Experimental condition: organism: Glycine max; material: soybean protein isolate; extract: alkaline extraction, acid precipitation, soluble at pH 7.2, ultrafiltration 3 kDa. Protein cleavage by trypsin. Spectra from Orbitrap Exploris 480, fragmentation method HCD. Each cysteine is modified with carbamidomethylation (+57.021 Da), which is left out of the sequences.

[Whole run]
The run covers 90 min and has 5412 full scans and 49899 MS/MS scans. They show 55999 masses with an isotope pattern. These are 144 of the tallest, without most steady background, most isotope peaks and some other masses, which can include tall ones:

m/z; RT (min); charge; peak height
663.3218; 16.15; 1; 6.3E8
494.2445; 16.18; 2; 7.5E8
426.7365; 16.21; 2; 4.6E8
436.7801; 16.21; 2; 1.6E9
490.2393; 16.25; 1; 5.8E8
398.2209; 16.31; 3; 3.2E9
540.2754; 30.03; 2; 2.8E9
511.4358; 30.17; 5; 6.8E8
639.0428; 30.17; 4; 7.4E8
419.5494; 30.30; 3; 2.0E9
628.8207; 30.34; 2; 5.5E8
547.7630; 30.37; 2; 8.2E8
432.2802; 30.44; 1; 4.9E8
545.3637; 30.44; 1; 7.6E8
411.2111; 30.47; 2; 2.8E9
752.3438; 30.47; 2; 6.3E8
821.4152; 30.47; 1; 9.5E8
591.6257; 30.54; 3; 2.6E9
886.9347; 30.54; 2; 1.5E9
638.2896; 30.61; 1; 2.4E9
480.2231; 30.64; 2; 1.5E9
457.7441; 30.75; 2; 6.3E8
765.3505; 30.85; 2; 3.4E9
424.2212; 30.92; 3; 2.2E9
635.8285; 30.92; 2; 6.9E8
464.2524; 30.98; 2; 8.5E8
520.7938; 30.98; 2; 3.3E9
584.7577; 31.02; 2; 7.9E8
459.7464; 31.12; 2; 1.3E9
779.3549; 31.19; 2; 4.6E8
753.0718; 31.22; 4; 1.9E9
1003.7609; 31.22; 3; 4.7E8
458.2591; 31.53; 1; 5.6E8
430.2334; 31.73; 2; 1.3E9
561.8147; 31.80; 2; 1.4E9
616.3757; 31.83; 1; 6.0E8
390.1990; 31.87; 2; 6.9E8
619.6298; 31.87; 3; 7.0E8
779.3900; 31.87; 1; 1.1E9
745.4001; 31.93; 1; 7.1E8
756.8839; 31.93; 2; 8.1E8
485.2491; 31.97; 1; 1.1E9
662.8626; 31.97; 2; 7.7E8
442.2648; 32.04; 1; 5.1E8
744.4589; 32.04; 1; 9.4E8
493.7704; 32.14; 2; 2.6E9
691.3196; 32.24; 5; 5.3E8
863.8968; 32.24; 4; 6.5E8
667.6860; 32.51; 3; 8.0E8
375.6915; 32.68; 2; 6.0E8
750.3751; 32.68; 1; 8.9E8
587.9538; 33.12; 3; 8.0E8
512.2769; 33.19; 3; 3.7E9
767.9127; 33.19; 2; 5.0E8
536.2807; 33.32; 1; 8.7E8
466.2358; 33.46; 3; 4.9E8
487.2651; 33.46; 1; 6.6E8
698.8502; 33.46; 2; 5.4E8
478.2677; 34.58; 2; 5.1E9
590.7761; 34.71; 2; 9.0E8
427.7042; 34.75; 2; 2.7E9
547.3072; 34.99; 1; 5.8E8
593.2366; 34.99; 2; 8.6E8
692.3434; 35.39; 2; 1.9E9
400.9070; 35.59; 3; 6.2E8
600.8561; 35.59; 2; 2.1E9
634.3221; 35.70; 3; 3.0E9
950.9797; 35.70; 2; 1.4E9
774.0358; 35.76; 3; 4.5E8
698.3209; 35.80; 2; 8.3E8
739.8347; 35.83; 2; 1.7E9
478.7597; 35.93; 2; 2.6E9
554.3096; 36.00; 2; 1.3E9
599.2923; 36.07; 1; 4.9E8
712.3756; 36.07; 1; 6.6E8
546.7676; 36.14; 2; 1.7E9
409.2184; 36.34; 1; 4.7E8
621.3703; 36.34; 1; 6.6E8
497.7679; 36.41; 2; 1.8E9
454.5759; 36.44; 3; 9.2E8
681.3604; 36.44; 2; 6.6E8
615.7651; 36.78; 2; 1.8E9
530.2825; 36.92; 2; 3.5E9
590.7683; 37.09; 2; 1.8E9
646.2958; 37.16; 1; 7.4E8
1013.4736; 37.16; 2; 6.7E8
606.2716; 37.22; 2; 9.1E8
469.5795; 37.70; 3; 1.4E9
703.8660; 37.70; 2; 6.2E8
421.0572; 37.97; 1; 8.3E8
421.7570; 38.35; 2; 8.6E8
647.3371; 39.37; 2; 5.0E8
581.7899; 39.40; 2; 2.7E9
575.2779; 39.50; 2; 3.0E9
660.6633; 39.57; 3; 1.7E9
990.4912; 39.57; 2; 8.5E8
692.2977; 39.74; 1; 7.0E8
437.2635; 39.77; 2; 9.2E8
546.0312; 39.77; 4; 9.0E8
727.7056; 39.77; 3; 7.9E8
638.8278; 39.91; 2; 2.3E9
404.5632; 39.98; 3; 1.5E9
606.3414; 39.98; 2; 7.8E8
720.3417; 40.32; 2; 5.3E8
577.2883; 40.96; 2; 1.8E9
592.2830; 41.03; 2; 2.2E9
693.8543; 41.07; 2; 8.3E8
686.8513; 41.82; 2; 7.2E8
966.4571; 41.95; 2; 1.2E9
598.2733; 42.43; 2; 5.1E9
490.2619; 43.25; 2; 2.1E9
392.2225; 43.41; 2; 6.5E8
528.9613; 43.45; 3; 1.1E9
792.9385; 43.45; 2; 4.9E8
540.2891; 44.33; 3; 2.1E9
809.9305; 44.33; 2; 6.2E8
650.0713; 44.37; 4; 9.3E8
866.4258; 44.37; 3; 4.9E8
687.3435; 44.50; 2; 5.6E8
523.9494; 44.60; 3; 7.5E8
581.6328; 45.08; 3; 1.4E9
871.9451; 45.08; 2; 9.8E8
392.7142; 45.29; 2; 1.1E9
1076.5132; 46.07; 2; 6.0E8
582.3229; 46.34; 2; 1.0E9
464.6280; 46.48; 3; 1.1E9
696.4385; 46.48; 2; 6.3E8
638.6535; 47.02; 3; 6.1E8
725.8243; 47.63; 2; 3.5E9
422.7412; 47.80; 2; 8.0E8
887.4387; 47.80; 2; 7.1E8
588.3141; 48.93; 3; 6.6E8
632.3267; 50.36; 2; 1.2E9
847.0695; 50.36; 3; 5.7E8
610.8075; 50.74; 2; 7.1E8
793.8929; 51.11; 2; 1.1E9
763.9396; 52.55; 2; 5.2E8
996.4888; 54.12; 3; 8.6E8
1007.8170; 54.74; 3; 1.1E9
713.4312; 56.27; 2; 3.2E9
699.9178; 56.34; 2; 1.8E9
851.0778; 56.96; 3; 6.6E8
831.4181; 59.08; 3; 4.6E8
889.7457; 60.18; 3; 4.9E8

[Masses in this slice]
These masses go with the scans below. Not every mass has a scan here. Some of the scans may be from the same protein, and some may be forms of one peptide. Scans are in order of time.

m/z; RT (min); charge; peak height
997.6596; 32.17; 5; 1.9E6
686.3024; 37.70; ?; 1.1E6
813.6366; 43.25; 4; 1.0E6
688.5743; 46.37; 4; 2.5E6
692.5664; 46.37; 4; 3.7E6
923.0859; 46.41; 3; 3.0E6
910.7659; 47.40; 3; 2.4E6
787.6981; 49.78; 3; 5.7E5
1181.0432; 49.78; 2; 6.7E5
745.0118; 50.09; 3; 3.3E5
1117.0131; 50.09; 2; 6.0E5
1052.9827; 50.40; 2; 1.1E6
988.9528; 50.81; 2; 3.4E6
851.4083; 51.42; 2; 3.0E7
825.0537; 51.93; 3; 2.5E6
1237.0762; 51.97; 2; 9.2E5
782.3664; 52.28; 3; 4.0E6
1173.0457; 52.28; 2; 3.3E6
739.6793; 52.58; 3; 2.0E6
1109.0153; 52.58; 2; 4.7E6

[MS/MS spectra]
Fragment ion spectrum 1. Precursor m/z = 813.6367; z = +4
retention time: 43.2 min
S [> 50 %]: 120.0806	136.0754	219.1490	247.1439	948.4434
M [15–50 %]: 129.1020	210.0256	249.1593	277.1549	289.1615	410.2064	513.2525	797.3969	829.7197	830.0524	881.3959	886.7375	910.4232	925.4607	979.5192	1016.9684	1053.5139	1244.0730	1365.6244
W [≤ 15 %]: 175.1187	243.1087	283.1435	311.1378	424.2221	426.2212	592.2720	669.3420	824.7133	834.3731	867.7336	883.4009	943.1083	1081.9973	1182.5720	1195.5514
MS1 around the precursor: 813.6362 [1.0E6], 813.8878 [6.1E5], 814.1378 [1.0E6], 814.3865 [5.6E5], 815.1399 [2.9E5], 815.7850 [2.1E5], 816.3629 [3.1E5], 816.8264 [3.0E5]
Best hit: VFYLAGNPDIEHPETMQQQQQQK(+27.99)SHGGR, 0.90
Source protein: Glycinin G5 (GY5, P04347)
Interpreted peaks: 219.1490 = a(2) | 136.0754 = immonium Y | 247.1439 = b(2) | 948.4434 = y(16)(2+) | 120.0806 = immonium F | 410.2064 = b(3) | 830.0524 = y(21)(3+) isotope | 249.1593 = internal YL-CO | 1244.0730 = y(21)(2+) | 910.4232 = y(24)(3+) | 886.7375 = y(23)(3+) | 829.7197 = y(21)(3+) | 289.1615 = y(3) | 925.4607 = y(8) | 1016.9684 = y(17)(2+) | 277.1549 = internal YL | 797.3969 = y(7) | 513.2525 = y(5) | 1053.5139 = y(9) | 592.2720 = internal PDIEH | 243.1087 = internal AGN | 424.2221 = internal FYL | 426.2212 = y(4) | 175.1187 = y(1) | 669.3420 = y(6) | 867.7336 = y(22)(3+) | 283.1435 = internal FY-CO | 1195.5514 = y(20)(2+) | 311.1378 = internal FY

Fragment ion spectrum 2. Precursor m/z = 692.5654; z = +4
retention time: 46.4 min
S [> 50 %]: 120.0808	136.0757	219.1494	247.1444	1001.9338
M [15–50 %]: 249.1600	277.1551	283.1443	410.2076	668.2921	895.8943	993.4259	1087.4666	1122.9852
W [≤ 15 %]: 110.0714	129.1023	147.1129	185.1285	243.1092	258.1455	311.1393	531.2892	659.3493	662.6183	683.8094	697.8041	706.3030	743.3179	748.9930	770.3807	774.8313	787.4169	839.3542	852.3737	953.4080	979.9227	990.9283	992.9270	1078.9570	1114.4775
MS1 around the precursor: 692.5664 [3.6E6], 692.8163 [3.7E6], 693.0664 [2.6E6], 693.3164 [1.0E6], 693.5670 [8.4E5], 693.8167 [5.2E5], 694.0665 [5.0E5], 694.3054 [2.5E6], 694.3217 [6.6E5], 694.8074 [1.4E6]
Compared with scan 1, the neutral mass is about 484.29 Da lighter. The peaks in common include scan 1's b(2) and b(3). Moved by the same mass, divided by the ion's charge: scan 1's y(20)(2+) to 953.4080 (y(15)(2+) here), y(21)(2+) to 1001.9338 (y(16)(2+) here), y(21)(3+) to 668.2921 (y(16)(3+) here), y(22)(3+) to 706.3030 (y(17)(3+) here), y(24)(3+) to 748.9930 (y(19)(3+) here).
Best hit: VFYLAGNPDIEHPETMQQQQQQK with a calcium ion in place of two protons (+37.947 Da) (unlocalised), 0.90
Source protein: Glycinin G5 (GY5, P04347)
Interpreted peaks: 120.0808 = immonium F | 219.1494 = a(2) | 136.0757 = immonium Y | 247.1444 = b(2) | 1001.9338 = y(16)(2+) | 249.1600 = internal YL-CO | 668.2921 = y(16)(3+) | 1122.9852 = y(19)(2+) | 410.2076 = b(3) | 277.1551 = internal YL | 895.8943 = y(14)(2+) | 1087.4666 = y(18)(2+) | 283.1443 = internal FY-CO | 993.4259 = y(16)-NH3(2+) | 311.1393 = internal FY | 697.8041 = b(12)(2+) | 129.1023 = y(1)-H2O | 706.3030 = y(17)(3+) | 748.9930 = y(19)(3+) | 839.3542 = y(13)(2+) | 110.0714 = immonium H | 1114.4775 = y(19)-NH3(2+) | 992.9270 = y(16)-H2O(2+) | 531.2892 = y(4) | 258.1455 = y(2)-NH3 | 953.4080 = y(15)(2+) | 147.1129 = y(1) | 659.3493 = y(5) | 185.1285 = internal LA | 770.3807 = y(6)-NH3 | 990.9283 = b(17)(2+) | 1078.9570 = y(18)-NH3(2+) | 243.1092 = internal AGN | 852.3737 = b(15)-H2O(2+)

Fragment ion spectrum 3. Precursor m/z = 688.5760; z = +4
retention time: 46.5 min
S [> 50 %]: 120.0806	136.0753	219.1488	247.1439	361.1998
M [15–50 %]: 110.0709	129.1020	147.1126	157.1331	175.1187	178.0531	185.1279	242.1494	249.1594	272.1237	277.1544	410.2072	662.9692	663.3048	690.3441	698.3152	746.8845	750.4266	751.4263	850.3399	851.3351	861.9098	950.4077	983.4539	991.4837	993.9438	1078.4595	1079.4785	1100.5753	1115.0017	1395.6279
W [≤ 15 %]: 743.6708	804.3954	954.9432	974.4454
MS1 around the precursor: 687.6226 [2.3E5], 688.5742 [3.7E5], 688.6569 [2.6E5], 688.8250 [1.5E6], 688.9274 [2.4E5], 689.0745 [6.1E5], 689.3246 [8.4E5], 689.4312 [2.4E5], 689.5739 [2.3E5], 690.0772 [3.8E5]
Best hit: VFYLAGNPDIEHPETMQQQQQQK and a sodium ion in place of a proton (+21.982 Da), position not fixed by the fragments, 0.40
Source protein: Glycinin G5 (GY5, P04347), if the peptide is right
Interpreted peaks: 219.1488 = a(2) | 120.0806 = immonium F | 136.0753 = immonium Y | 247.1439 = b(2) | 249.1594 = internal YL-CO | 993.9438 = y(16)(2+) | 663.3048 = y(16)(3+) isotope | 1115.0017 = y(19)(2+) | 185.1279 = internal LA | 410.2072 = b(3) | 1079.4785 = y(18)(2+) | 129.1020 = y(1)-H2O | 277.1544 = internal YL | 242.1494 = internal LAG | 157.1331 = internal LA-CO | 698.3152 = y(11)(2+) | 662.9692 = y(16)(3+) | 110.0709 = immonium H | 1395.6279 = y(11) | 147.1126 = y(1) | 743.6708 = y(19)(3+)

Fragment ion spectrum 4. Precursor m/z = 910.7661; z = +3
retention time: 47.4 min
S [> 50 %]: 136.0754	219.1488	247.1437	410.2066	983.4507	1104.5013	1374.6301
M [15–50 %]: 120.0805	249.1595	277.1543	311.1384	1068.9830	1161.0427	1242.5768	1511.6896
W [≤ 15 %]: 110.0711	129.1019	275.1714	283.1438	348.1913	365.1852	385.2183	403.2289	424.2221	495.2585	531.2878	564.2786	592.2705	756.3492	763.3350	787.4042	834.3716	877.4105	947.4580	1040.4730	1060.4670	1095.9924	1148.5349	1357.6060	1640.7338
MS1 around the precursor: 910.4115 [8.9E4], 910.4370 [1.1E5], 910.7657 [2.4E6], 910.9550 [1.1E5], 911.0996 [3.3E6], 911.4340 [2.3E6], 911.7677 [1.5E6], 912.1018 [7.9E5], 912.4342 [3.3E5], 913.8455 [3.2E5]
Against scan 2, this peptide measures about 36.96 Da lighter. Recurring here: that scan's b(2), b(3) and y(4). Shifted by that mass, divided by the ion's charge: scan 2's y(14)(2+) to 877.4105, y(16)(2+) to 983.4507, y(18)(2+) to 1068.9830, y(19)(2+) to 1104.5013.
Best hit: VFYLAGNPDIEHPETMQ(+0.98)QQQQQK, 0.85
Source protein: Glycinin G5 (GY5, P04347)
Interpreted peaks: 247.1437 = b(2) | 219.1488 = a(2) | 1374.6301 = y(11) | 136.0754 = immonium Y | 1104.5013 = y(19)(2+) | 983.4507 = y(16)(2+) | 410.2066 = b(3) | 120.0805 = immonium F | 1068.9830 = y(18)(2+) | 249.1595 = internal YL-CO | 1161.0427 = y(20)(2+) | 1242.5768 = y(21)(2+) | 277.1543 = internal YL | 1511.6896 = y(12) | 311.1384 = internal FY | 592.2705 = internal PDIEH | 424.2221 = internal FYL | 283.1438 = internal FY-CO | 756.3492 = y(12)(2+) | 1640.7338 = y(13) | 1040.4730 = y(17)(2+) | 877.4105 = y(14)(2+) | 1060.4670 = y(18)-NH3(2+) | 348.1913 = internal YLA | 495.2585 = internal FYLA | 1357.6060 = y(11)-NH3 | 129.1019 = y(1)-H2O | 531.2878 = y(4) | 275.1714 = y(2) | 110.0711 = immonium H | 1148.5349 = y(9) | 385.2183 = y(3)-H2O | 403.2289 = y(3) | 1095.9924 = y(19)-NH3(2+) | 787.4042 = y(6)

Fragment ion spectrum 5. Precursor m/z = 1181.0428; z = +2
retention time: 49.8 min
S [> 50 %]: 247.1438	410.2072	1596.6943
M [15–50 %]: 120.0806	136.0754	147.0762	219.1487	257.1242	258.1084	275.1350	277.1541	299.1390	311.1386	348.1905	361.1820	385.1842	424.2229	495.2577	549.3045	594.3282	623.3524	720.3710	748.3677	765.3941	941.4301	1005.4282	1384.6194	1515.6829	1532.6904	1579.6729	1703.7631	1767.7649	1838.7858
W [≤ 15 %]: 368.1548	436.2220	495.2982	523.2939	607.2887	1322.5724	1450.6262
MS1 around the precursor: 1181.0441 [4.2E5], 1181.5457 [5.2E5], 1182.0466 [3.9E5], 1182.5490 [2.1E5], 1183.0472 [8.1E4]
Relative to scan 4, the neutral mass is about 369.21 Da lighter. The peaks in common include scan 4's b(2) and b(3). Moved by the same mass: that scan's y(11) to 1005.4282 (y(8) here).
Best hit: VFYLAGNPDIEHPETM(+15.99)QQQQ, 0.85
Source protein: Glycinin G5 (GY5, P04347)
Interpreted peaks: 410.2072 = b(3) | 247.1438 = b(2) | 1596.6943 = y(13) | 136.0754 = immonium Y | 257.1242 = y(2)-H2O | 1532.6904 = y(13)-CH4SO | 1005.4282 = y(8) | 219.1487 = a(2) | 258.1084 = y(2)-NH3 | 1767.7649 = y(15) | 424.2229 = internal FYL | 1838.7858 = y(16) | 147.0762 = y(1) | 277.1541 = internal YL | 748.3677 = b(7)-NH3 | 120.0806 = immonium F | 495.2577 = internal FYLA | 348.1905 = internal YLA | 1579.6729 = y(13)-NH3 | 1703.7631 = y(15)-CH4SO | 311.1386 = internal FY | 1384.6194 = y(11) | 941.4301 = y(8)-CH4SO | 385.1842 = y(3)-H2O | 594.3282 = b(5) | 765.3941 = b(7) | 275.1350 = y(2) | 523.2939 = b(4) | 495.2982 = a(4)

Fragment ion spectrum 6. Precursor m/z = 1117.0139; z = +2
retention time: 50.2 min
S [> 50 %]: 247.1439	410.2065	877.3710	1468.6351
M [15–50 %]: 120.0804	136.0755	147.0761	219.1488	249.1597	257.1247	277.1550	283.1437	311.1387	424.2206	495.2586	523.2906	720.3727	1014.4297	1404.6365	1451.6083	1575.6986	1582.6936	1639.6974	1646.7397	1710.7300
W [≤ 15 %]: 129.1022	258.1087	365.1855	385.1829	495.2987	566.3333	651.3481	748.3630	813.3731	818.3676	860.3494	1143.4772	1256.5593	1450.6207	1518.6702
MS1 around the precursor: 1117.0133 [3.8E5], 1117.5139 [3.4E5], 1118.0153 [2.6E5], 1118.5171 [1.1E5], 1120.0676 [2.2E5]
Compared with scan 5, this peptide measures about 128.06 Da lighter. Shared peaks include scan 5's b(2), b(3), b(4) and y(1). Moved by the same mass: scan 5's y(8) to 877.3710 (y(7) here), y(11) to 1256.5593 (y(10) here), y(13) to 1468.6351 (y(12) here), y(15) to 1639.6974 (y(14) here), y(16) to 1710.7300 (y(15) here).
Best hit: VFYLAGNPDIEHPETM(+15.99)QQQ, 0.95; VFYLAGNPDIEHP(+15.99)ETMQQQ, 0.05
Source protein: Glycinin G5 (GY5, P04347)
Interpreted peaks (top candidate): 410.2065 = b(3) | 1468.6351 = y(12) | 247.1439 = b(2) | 877.3710 = y(7) | 1404.6365 = y(12)-CH4SO | 136.0755 = immonium Y | 1639.6974 = y(14) | 219.1488 = a(2) | 424.2206 = internal FYL | 120.0804 = immonium F | 311.1387 = internal FY | 1710.7300 = y(15) | 523.2906 = b(4) | 257.1247 = y(2)-H2O | 1014.4297 = y(8) | 277.1550 = internal YL | 1646.7397 = y(15)-CH4SO | 1575.6986 = y(14)-CH4SO | 495.2586 = internal FYLA | 1451.6083 = y(12)-NH3 | 249.1597 = internal YL-CO | 147.0761 = y(1) | 283.1437 = internal FY-CO | 258.1087 = y(2)-NH3 | 748.3630 = b(7)-NH3 | 813.3731 = y(7)-CH4SO | 495.2987 = a(4) | 1256.5593 = y(10) | 651.3481 = b(6) | 1143.4772 = y(9) | 1518.6702 = y(13)-CH4SO | 1450.6207 = y(12)-H2O | 385.1829 = y(3)-H2O | 860.3494 = y(7)-NH3

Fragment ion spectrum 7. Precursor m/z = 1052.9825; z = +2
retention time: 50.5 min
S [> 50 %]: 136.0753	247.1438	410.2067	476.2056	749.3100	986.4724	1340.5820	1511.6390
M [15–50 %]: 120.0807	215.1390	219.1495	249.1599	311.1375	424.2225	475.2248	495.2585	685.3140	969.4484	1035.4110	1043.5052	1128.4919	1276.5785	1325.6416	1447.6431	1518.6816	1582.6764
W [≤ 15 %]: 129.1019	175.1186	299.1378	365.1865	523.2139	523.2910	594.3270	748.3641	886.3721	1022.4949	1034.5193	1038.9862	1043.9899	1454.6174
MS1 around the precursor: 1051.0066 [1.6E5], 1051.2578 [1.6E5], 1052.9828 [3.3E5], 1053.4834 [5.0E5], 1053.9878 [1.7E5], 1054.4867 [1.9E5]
Compared with scan 6, the neutral mass is about 128.06 Da lighter. Recurring here: scan 6's b(2), b(3) and b(4). Moved by the same mass: scan 6's y(7) to 749.3100 (y(6) here), y(8) to 886.3721 (y(7) here), y(10) to 1128.4919 (y(9) here), y(12) to 1340.5820 (y(11) here), y(14) to 1511.6390 (y(13) here).
Best hit: VFYLAGNPDIEHPETM(+15.99)QQ, 0.99
Source protein: Glycinin G5 (GY5, P04347)
Interpreted peaks: 1340.5820 = y(11) | 247.1438 = b(2) | 410.2067 = b(3) | 749.3100 = y(6) | 136.0753 = immonium Y | 1511.6390 = y(13) | 1276.5785 = y(11)-CH4SO | 1582.6764 = y(14) | 1447.6431 = y(13)-CH4SO | 120.0807 = immonium F | 311.1375 = internal FY | 219.1495 = a(2) | 1518.6816 = y(14)-CH4SO | 685.3140 = y(6)-CH4SO | 424.2225 = internal FYL | 495.2585 = internal FYLA | 1128.4919 = y(9) | 523.2139 = y(4) | 1454.6174 = y(12) | 594.3270 = b(5) | 523.2910 = b(4) | 886.3721 = y(7) | 748.3641 = b(7)-NH3

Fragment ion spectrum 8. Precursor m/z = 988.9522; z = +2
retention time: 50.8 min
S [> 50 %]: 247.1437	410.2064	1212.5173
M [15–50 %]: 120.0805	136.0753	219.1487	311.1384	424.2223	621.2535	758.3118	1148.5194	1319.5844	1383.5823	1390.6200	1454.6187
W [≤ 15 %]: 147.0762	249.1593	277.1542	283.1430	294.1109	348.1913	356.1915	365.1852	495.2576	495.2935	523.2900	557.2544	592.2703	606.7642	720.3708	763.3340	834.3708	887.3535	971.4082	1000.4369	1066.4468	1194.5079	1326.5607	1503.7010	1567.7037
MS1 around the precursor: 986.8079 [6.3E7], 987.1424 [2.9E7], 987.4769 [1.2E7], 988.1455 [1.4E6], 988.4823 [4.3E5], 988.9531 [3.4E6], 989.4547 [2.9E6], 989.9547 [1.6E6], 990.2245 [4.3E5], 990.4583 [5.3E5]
Compared with scan 7, the neutral mass is about 128.06 Da lighter. Shared peaks include scan 7's b(2), b(3) and b(4). Moved by the same mass: that scan's y(6) to 621.2535 (y(5) here), y(7) to 758.3118 (y(6) here), y(9) to 1000.4369 (y(8) here), y(11) to 1212.5173 (y(10) here), y(12) to 1326.5607 (y(11) here).
Best hit: VFYLAGNPDIEHPETM(+15.99)Q, 0.99
Source protein: Glycinin G5 (GY5, P04347)
Interpreted peaks: 1212.5173 = y(10) | 247.1437 = b(2) | 410.2064 = b(3) | 621.2535 = y(5) | 1383.5823 = y(12) | 136.0753 = immonium Y | 1454.6187 = y(13) | 1148.5194 = y(10)-CH4SO | 219.1487 = a(2) | 1319.5844 = y(12)-CH4SO | 758.3118 = y(6) | 1390.6200 = y(13)-CH4SO | 424.2223 = internal FYL | 120.0805 = immonium F | 311.1384 = internal FY | 249.1593 = internal YL-CO | 277.1542 = internal YL | 592.2703 = internal PDIEH | 1000.4369 = y(8) | 1326.5607 = y(11) | 495.2576 = internal FYLA | 523.2900 = b(4) | 1567.7037 = y(14) | 557.2544 = y(5)-CH4SO | 1194.5079 = y(10)-H2O | 887.3535 = y(7) | 348.1913 = internal YLA | 1503.7010 = y(14)-CH4SO | 147.0762 = y(1) | 294.1109 = y(2) | 606.7642 = y(10)(2+) | 495.2935 = a(4) | 283.1430 = internal FY-CO | 356.1915 = internal LAGN

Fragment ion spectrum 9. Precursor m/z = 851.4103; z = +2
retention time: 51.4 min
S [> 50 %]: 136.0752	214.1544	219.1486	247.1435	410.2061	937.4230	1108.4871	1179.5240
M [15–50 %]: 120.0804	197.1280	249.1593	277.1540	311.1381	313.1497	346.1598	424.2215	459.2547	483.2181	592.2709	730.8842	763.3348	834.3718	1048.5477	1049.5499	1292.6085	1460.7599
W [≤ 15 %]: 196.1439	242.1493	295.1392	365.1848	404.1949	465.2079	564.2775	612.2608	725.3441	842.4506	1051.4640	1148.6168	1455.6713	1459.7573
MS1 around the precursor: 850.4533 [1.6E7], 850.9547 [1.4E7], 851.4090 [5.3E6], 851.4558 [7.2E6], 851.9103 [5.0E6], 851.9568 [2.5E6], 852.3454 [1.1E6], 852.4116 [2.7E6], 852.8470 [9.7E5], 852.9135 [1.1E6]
Relative to scan 8, the neutral mass is about 275.08 Da lighter. Shared peaks include scan 8's b(2) and b(3). Shifted by that mass: that scan's y(5) to 346.1598 (y(3) here), y(6) to 483.2181 (y(4) here), y(7) to 612.2608 (y(5) here), y(8) to 725.3441 (y(6) here), y(10) to 937.4230 (y(8) here).
Best hit: VFYLAGNPDIEHPET, 0.99
Source protein: Glycinin G5 (GY5, P04347)
Interpreted peaks: 247.1435 = b(2) | 937.4230 = y(8) | 136.0752 = immonium Y | 410.2061 = b(3) | 219.1486 = a(2) | 1179.5240 = y(11) | 1108.4871 = y(10) | 120.0804 = immonium F | 592.2709 = internal PDIEH | 249.1593 = internal YL-CO | 1292.6085 = y(12) | 483.2181 = y(4) | 346.1598 = y(3) | 277.1540 = internal YL | 311.1381 = internal FY | 424.2215 = internal FYL | 465.2079 = y(4)-H2O | 1455.6713 = y(13) | 1051.4640 = y(9) | 242.1493 = internal LAG | 612.2608 = y(5) | 725.3441 = y(6)

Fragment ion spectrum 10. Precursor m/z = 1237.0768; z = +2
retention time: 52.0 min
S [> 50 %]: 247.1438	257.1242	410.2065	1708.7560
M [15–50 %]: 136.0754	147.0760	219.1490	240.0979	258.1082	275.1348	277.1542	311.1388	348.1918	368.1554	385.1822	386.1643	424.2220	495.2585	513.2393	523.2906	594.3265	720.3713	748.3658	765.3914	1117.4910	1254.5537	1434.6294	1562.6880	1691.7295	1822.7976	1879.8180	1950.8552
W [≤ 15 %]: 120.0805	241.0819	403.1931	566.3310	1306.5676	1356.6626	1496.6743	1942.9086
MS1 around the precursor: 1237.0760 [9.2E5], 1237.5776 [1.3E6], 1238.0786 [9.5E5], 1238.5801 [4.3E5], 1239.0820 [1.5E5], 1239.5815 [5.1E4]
Compared with scan 9, this peptide measures about 771.33 Da heavier. Recurring here: that scan's b(2) and b(3). Shifted by that mass: that scan's y(3) to 1117.4910 (y(9) here), y(4) to 1254.5537 (y(10) here), y(6) to 1496.6743 (y(12) here), y(8) to 1708.7560 (y(14) here), y(9) to 1822.7976 (y(15) here).
Best hit: VFYLAGNPDIEHPETMQQQQQ, 0.99
Source protein: Glycinin G5 (GY5, P04347)
Interpreted peaks: 410.2065 = b(3) | 1708.7560 = y(14) | 247.1438 = b(2) | 257.1242 = y(2)-H2O | 1117.4910 = y(9) | 136.0754 = immonium Y | 258.1082 = y(2)-NH3 | 1879.8180 = y(16) | 385.1822 = y(3)-H2O | 147.0760 = y(1) | 219.1490 = a(2) | 275.1348 = y(2) | 1691.7295 = y(14)-NH3 | 424.2220 = internal FYL | 1950.8552 = y(17) | 748.3658 = b(7)-NH3 | 523.2906 = b(4) | 765.3914 = b(7) | 495.2585 = internal FYLA | 277.1542 = internal YL | 311.1388 = internal FY | 1254.5537 = y(10) | 348.1918 = internal YLA | 594.3265 = b(5) | 1822.7976 = y(15) | 513.2393 = y(4)-H2O | 386.1643 = y(3)-NH3 | 403.1931 = y(3) | 1356.6626 = b(12) | 566.3310 = a(5) | 120.0805 = immonium F | 1496.6743 = y(12) | 1942.9086 = b(17)

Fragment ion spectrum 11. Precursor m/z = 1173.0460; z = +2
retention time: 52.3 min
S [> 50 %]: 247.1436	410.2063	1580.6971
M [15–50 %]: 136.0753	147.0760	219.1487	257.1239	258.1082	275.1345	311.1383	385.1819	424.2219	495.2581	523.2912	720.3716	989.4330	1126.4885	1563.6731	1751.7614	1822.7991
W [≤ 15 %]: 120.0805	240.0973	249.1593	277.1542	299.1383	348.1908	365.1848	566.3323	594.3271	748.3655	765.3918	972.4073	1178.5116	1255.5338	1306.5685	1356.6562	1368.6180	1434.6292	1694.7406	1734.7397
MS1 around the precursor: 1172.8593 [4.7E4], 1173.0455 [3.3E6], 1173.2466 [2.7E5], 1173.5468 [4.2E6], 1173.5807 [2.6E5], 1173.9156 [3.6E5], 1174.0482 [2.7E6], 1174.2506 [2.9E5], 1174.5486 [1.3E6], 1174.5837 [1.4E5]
Relative to scan 5, the neutral mass is about 15.99 Da lighter. Shared peaks include that scan's b(2), b(3), b(4), b(5), b(7), y(1) and y(2). Shifted by that mass: scan 5's y(8) to 989.4330, y(11) to 1368.6180, y(13) to 1580.6971, y(15) to 1751.7614, y(16) to 1822.7991.
Best hit: VFYLAGNPDIEHPETMQQQQ, 0.99
Source protein: Glycinin G5 (GY5, P04347)
Interpreted peaks: 1580.6971 = y(13) | 410.2063 = b(3) | 247.1436 = b(2) | 989.4330 = y(8) | 1751.7614 = y(15) | 136.0753 = immonium Y | 257.1239 = y(2)-H2O | 219.1487 = a(2) | 258.1082 = y(2)-NH3 | 1822.7991 = y(16) | 147.0760 = y(1) | 1563.6731 = y(13)-NH3 | 275.1345 = y(2) | 424.2219 = internal FYL | 385.1819 = y(3)-H2O | 523.2912 = b(4) | 495.2581 = internal FYLA | 1126.4885 = y(9) | 311.1383 = internal FY | 120.0805 = immonium F | 748.3655 = b(7)-NH3 | 277.1542 = internal YL | 1694.7406 = y(14) | 249.1593 = internal YL-CO | 765.3918 = b(7) | 348.1908 = internal YLA | 1368.6180 = y(11) | 594.3271 = b(5) | 972.4073 = y(8)-NH3 | 1356.6562 = b(12) | 1734.7397 = y(15)-NH3 | 566.3323 = a(5) | 1255.5338 = y(10)

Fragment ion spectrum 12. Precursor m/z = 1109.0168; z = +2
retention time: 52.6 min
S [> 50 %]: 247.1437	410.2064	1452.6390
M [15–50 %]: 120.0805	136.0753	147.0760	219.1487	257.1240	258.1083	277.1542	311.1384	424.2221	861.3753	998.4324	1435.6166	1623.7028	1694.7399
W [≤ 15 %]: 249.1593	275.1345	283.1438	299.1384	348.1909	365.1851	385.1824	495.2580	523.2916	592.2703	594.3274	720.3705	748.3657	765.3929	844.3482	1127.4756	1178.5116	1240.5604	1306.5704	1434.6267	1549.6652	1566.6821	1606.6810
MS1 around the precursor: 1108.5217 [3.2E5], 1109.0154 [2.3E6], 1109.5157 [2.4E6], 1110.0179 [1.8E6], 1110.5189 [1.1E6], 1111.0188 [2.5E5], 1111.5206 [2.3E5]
Relative to scan 6, this peptide measures about 15.99 Da lighter. Shared peaks include scan 6's b(2), b(3), b(4) and y(1). Shifted by that mass: scan 6's y(7) to 861.3753, y(8) to 998.4324, y(9) to 1127.4756, y(10) to 1240.5604, y(12) to 1452.6390.
Best hit: VFYLAGNPDIEHPETMQQQ, 0.99
Source protein: Glycinin G5 (GY5, P04347)
Interpreted peaks: 1452.6390 = y(12) | 410.2064 = b(3) | 247.1437 = b(2) | 861.3753 = y(7) | 1623.7028 = y(14) | 136.0753 = immonium Y | 1694.7399 = y(15) | 219.1487 = a(2) | 257.1240 = y(2)-H2O | 258.1083 = y(2)-NH3 | 147.0760 = y(1) | 424.2221 = internal FYL | 998.4324 = y(8) | 1435.6166 = y(12)-NH3 | 120.0805 = immonium F | 277.1542 = internal YL | 311.1384 = internal FY | 249.1593 = internal YL-CO | 1566.6821 = y(13) | 495.2580 = internal FYLA | 275.1345 = y(2) | 1240.5604 = y(10) | 523.2916 = b(4) | 348.1909 = internal YLA | 592.2703 = internal PDIEH | 385.1824 = y(3)-H2O | 765.3929 = b(7) | 594.3274 = b(5) | 1127.4756 = y(9) | 748.3657 = b(7)-NH3 | 1434.6267 = y(12)-H2O | 1606.6810 = y(14)-NH3 | 283.1438 = internal FY-CO | 844.3482 = y(7)-NH3 | 1549.6652 = y(13)-NH3

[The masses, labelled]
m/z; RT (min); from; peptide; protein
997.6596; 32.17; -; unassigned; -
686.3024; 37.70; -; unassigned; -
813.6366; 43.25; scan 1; VFYLAGNPDIEHPETMQQQQQQK(+27.99)SHGGR; GY5
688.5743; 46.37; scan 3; VFYLAGNPDIEHPETMQQQQQQK + a sodium ion in place of a proton (+21.982 Da) (site open) (only a guess); GY5, if the peptide is right
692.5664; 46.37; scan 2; VFYLAGNPDIEHPETMQQQQQQK with a calcium ion in place of two protons (+37.947 Da); the site is not settled; GY5
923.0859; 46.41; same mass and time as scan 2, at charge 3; VFYLAGNPDIEHPETMQQQQQQK with a calcium ion in place of two protons (+37.947 Da) (unlocalised); GY5
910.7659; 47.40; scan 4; VFYLAGNPDIEHPETMQ(+0.98)QQQQQK; GY5
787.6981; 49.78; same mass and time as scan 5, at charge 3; VFYLAGNPDIEHPETM(+15.99)QQQQ; GY5
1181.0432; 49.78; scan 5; VFYLAGNPDIEHPETM(+15.99)QQQQ; GY5
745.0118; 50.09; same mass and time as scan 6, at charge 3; VFYLAGNPDIEHPETM(+15.99)QQQ (site uncertain); GY5
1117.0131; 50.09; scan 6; VFYLAGNPDIEHPETM(+15.99)QQQ (site uncertain); GY5
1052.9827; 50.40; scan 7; VFYLAGNPDIEHPETM(+15.99)QQ; GY5
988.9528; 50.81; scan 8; VFYLAGNPDIEHPETM(+15.99)Q; GY5
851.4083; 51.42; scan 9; VFYLAGNPDIEHPET; GY5
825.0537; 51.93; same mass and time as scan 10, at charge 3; VFYLAGNPDIEHPETMQQQQQ; GY5
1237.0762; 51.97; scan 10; VFYLAGNPDIEHPETMQQQQQ; GY5
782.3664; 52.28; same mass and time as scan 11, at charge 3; VFYLAGNPDIEHPETMQQQQ; GY5
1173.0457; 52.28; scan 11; VFYLAGNPDIEHPETMQQQQ; GY5
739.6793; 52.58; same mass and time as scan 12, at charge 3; VFYLAGNPDIEHPETMQQQ; GY5
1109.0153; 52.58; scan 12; VFYLAGNPDIEHPETMQQQ; GY5

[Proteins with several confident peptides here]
- Scans 1, 2, 4, 5, 6, 7, 8, 9, 10, 11 and 12: 8 peptides of Glycinin G5 (GY5, P04347). These scans cover residues 186-213 of its 516 residues. Scan 3 may belong here too.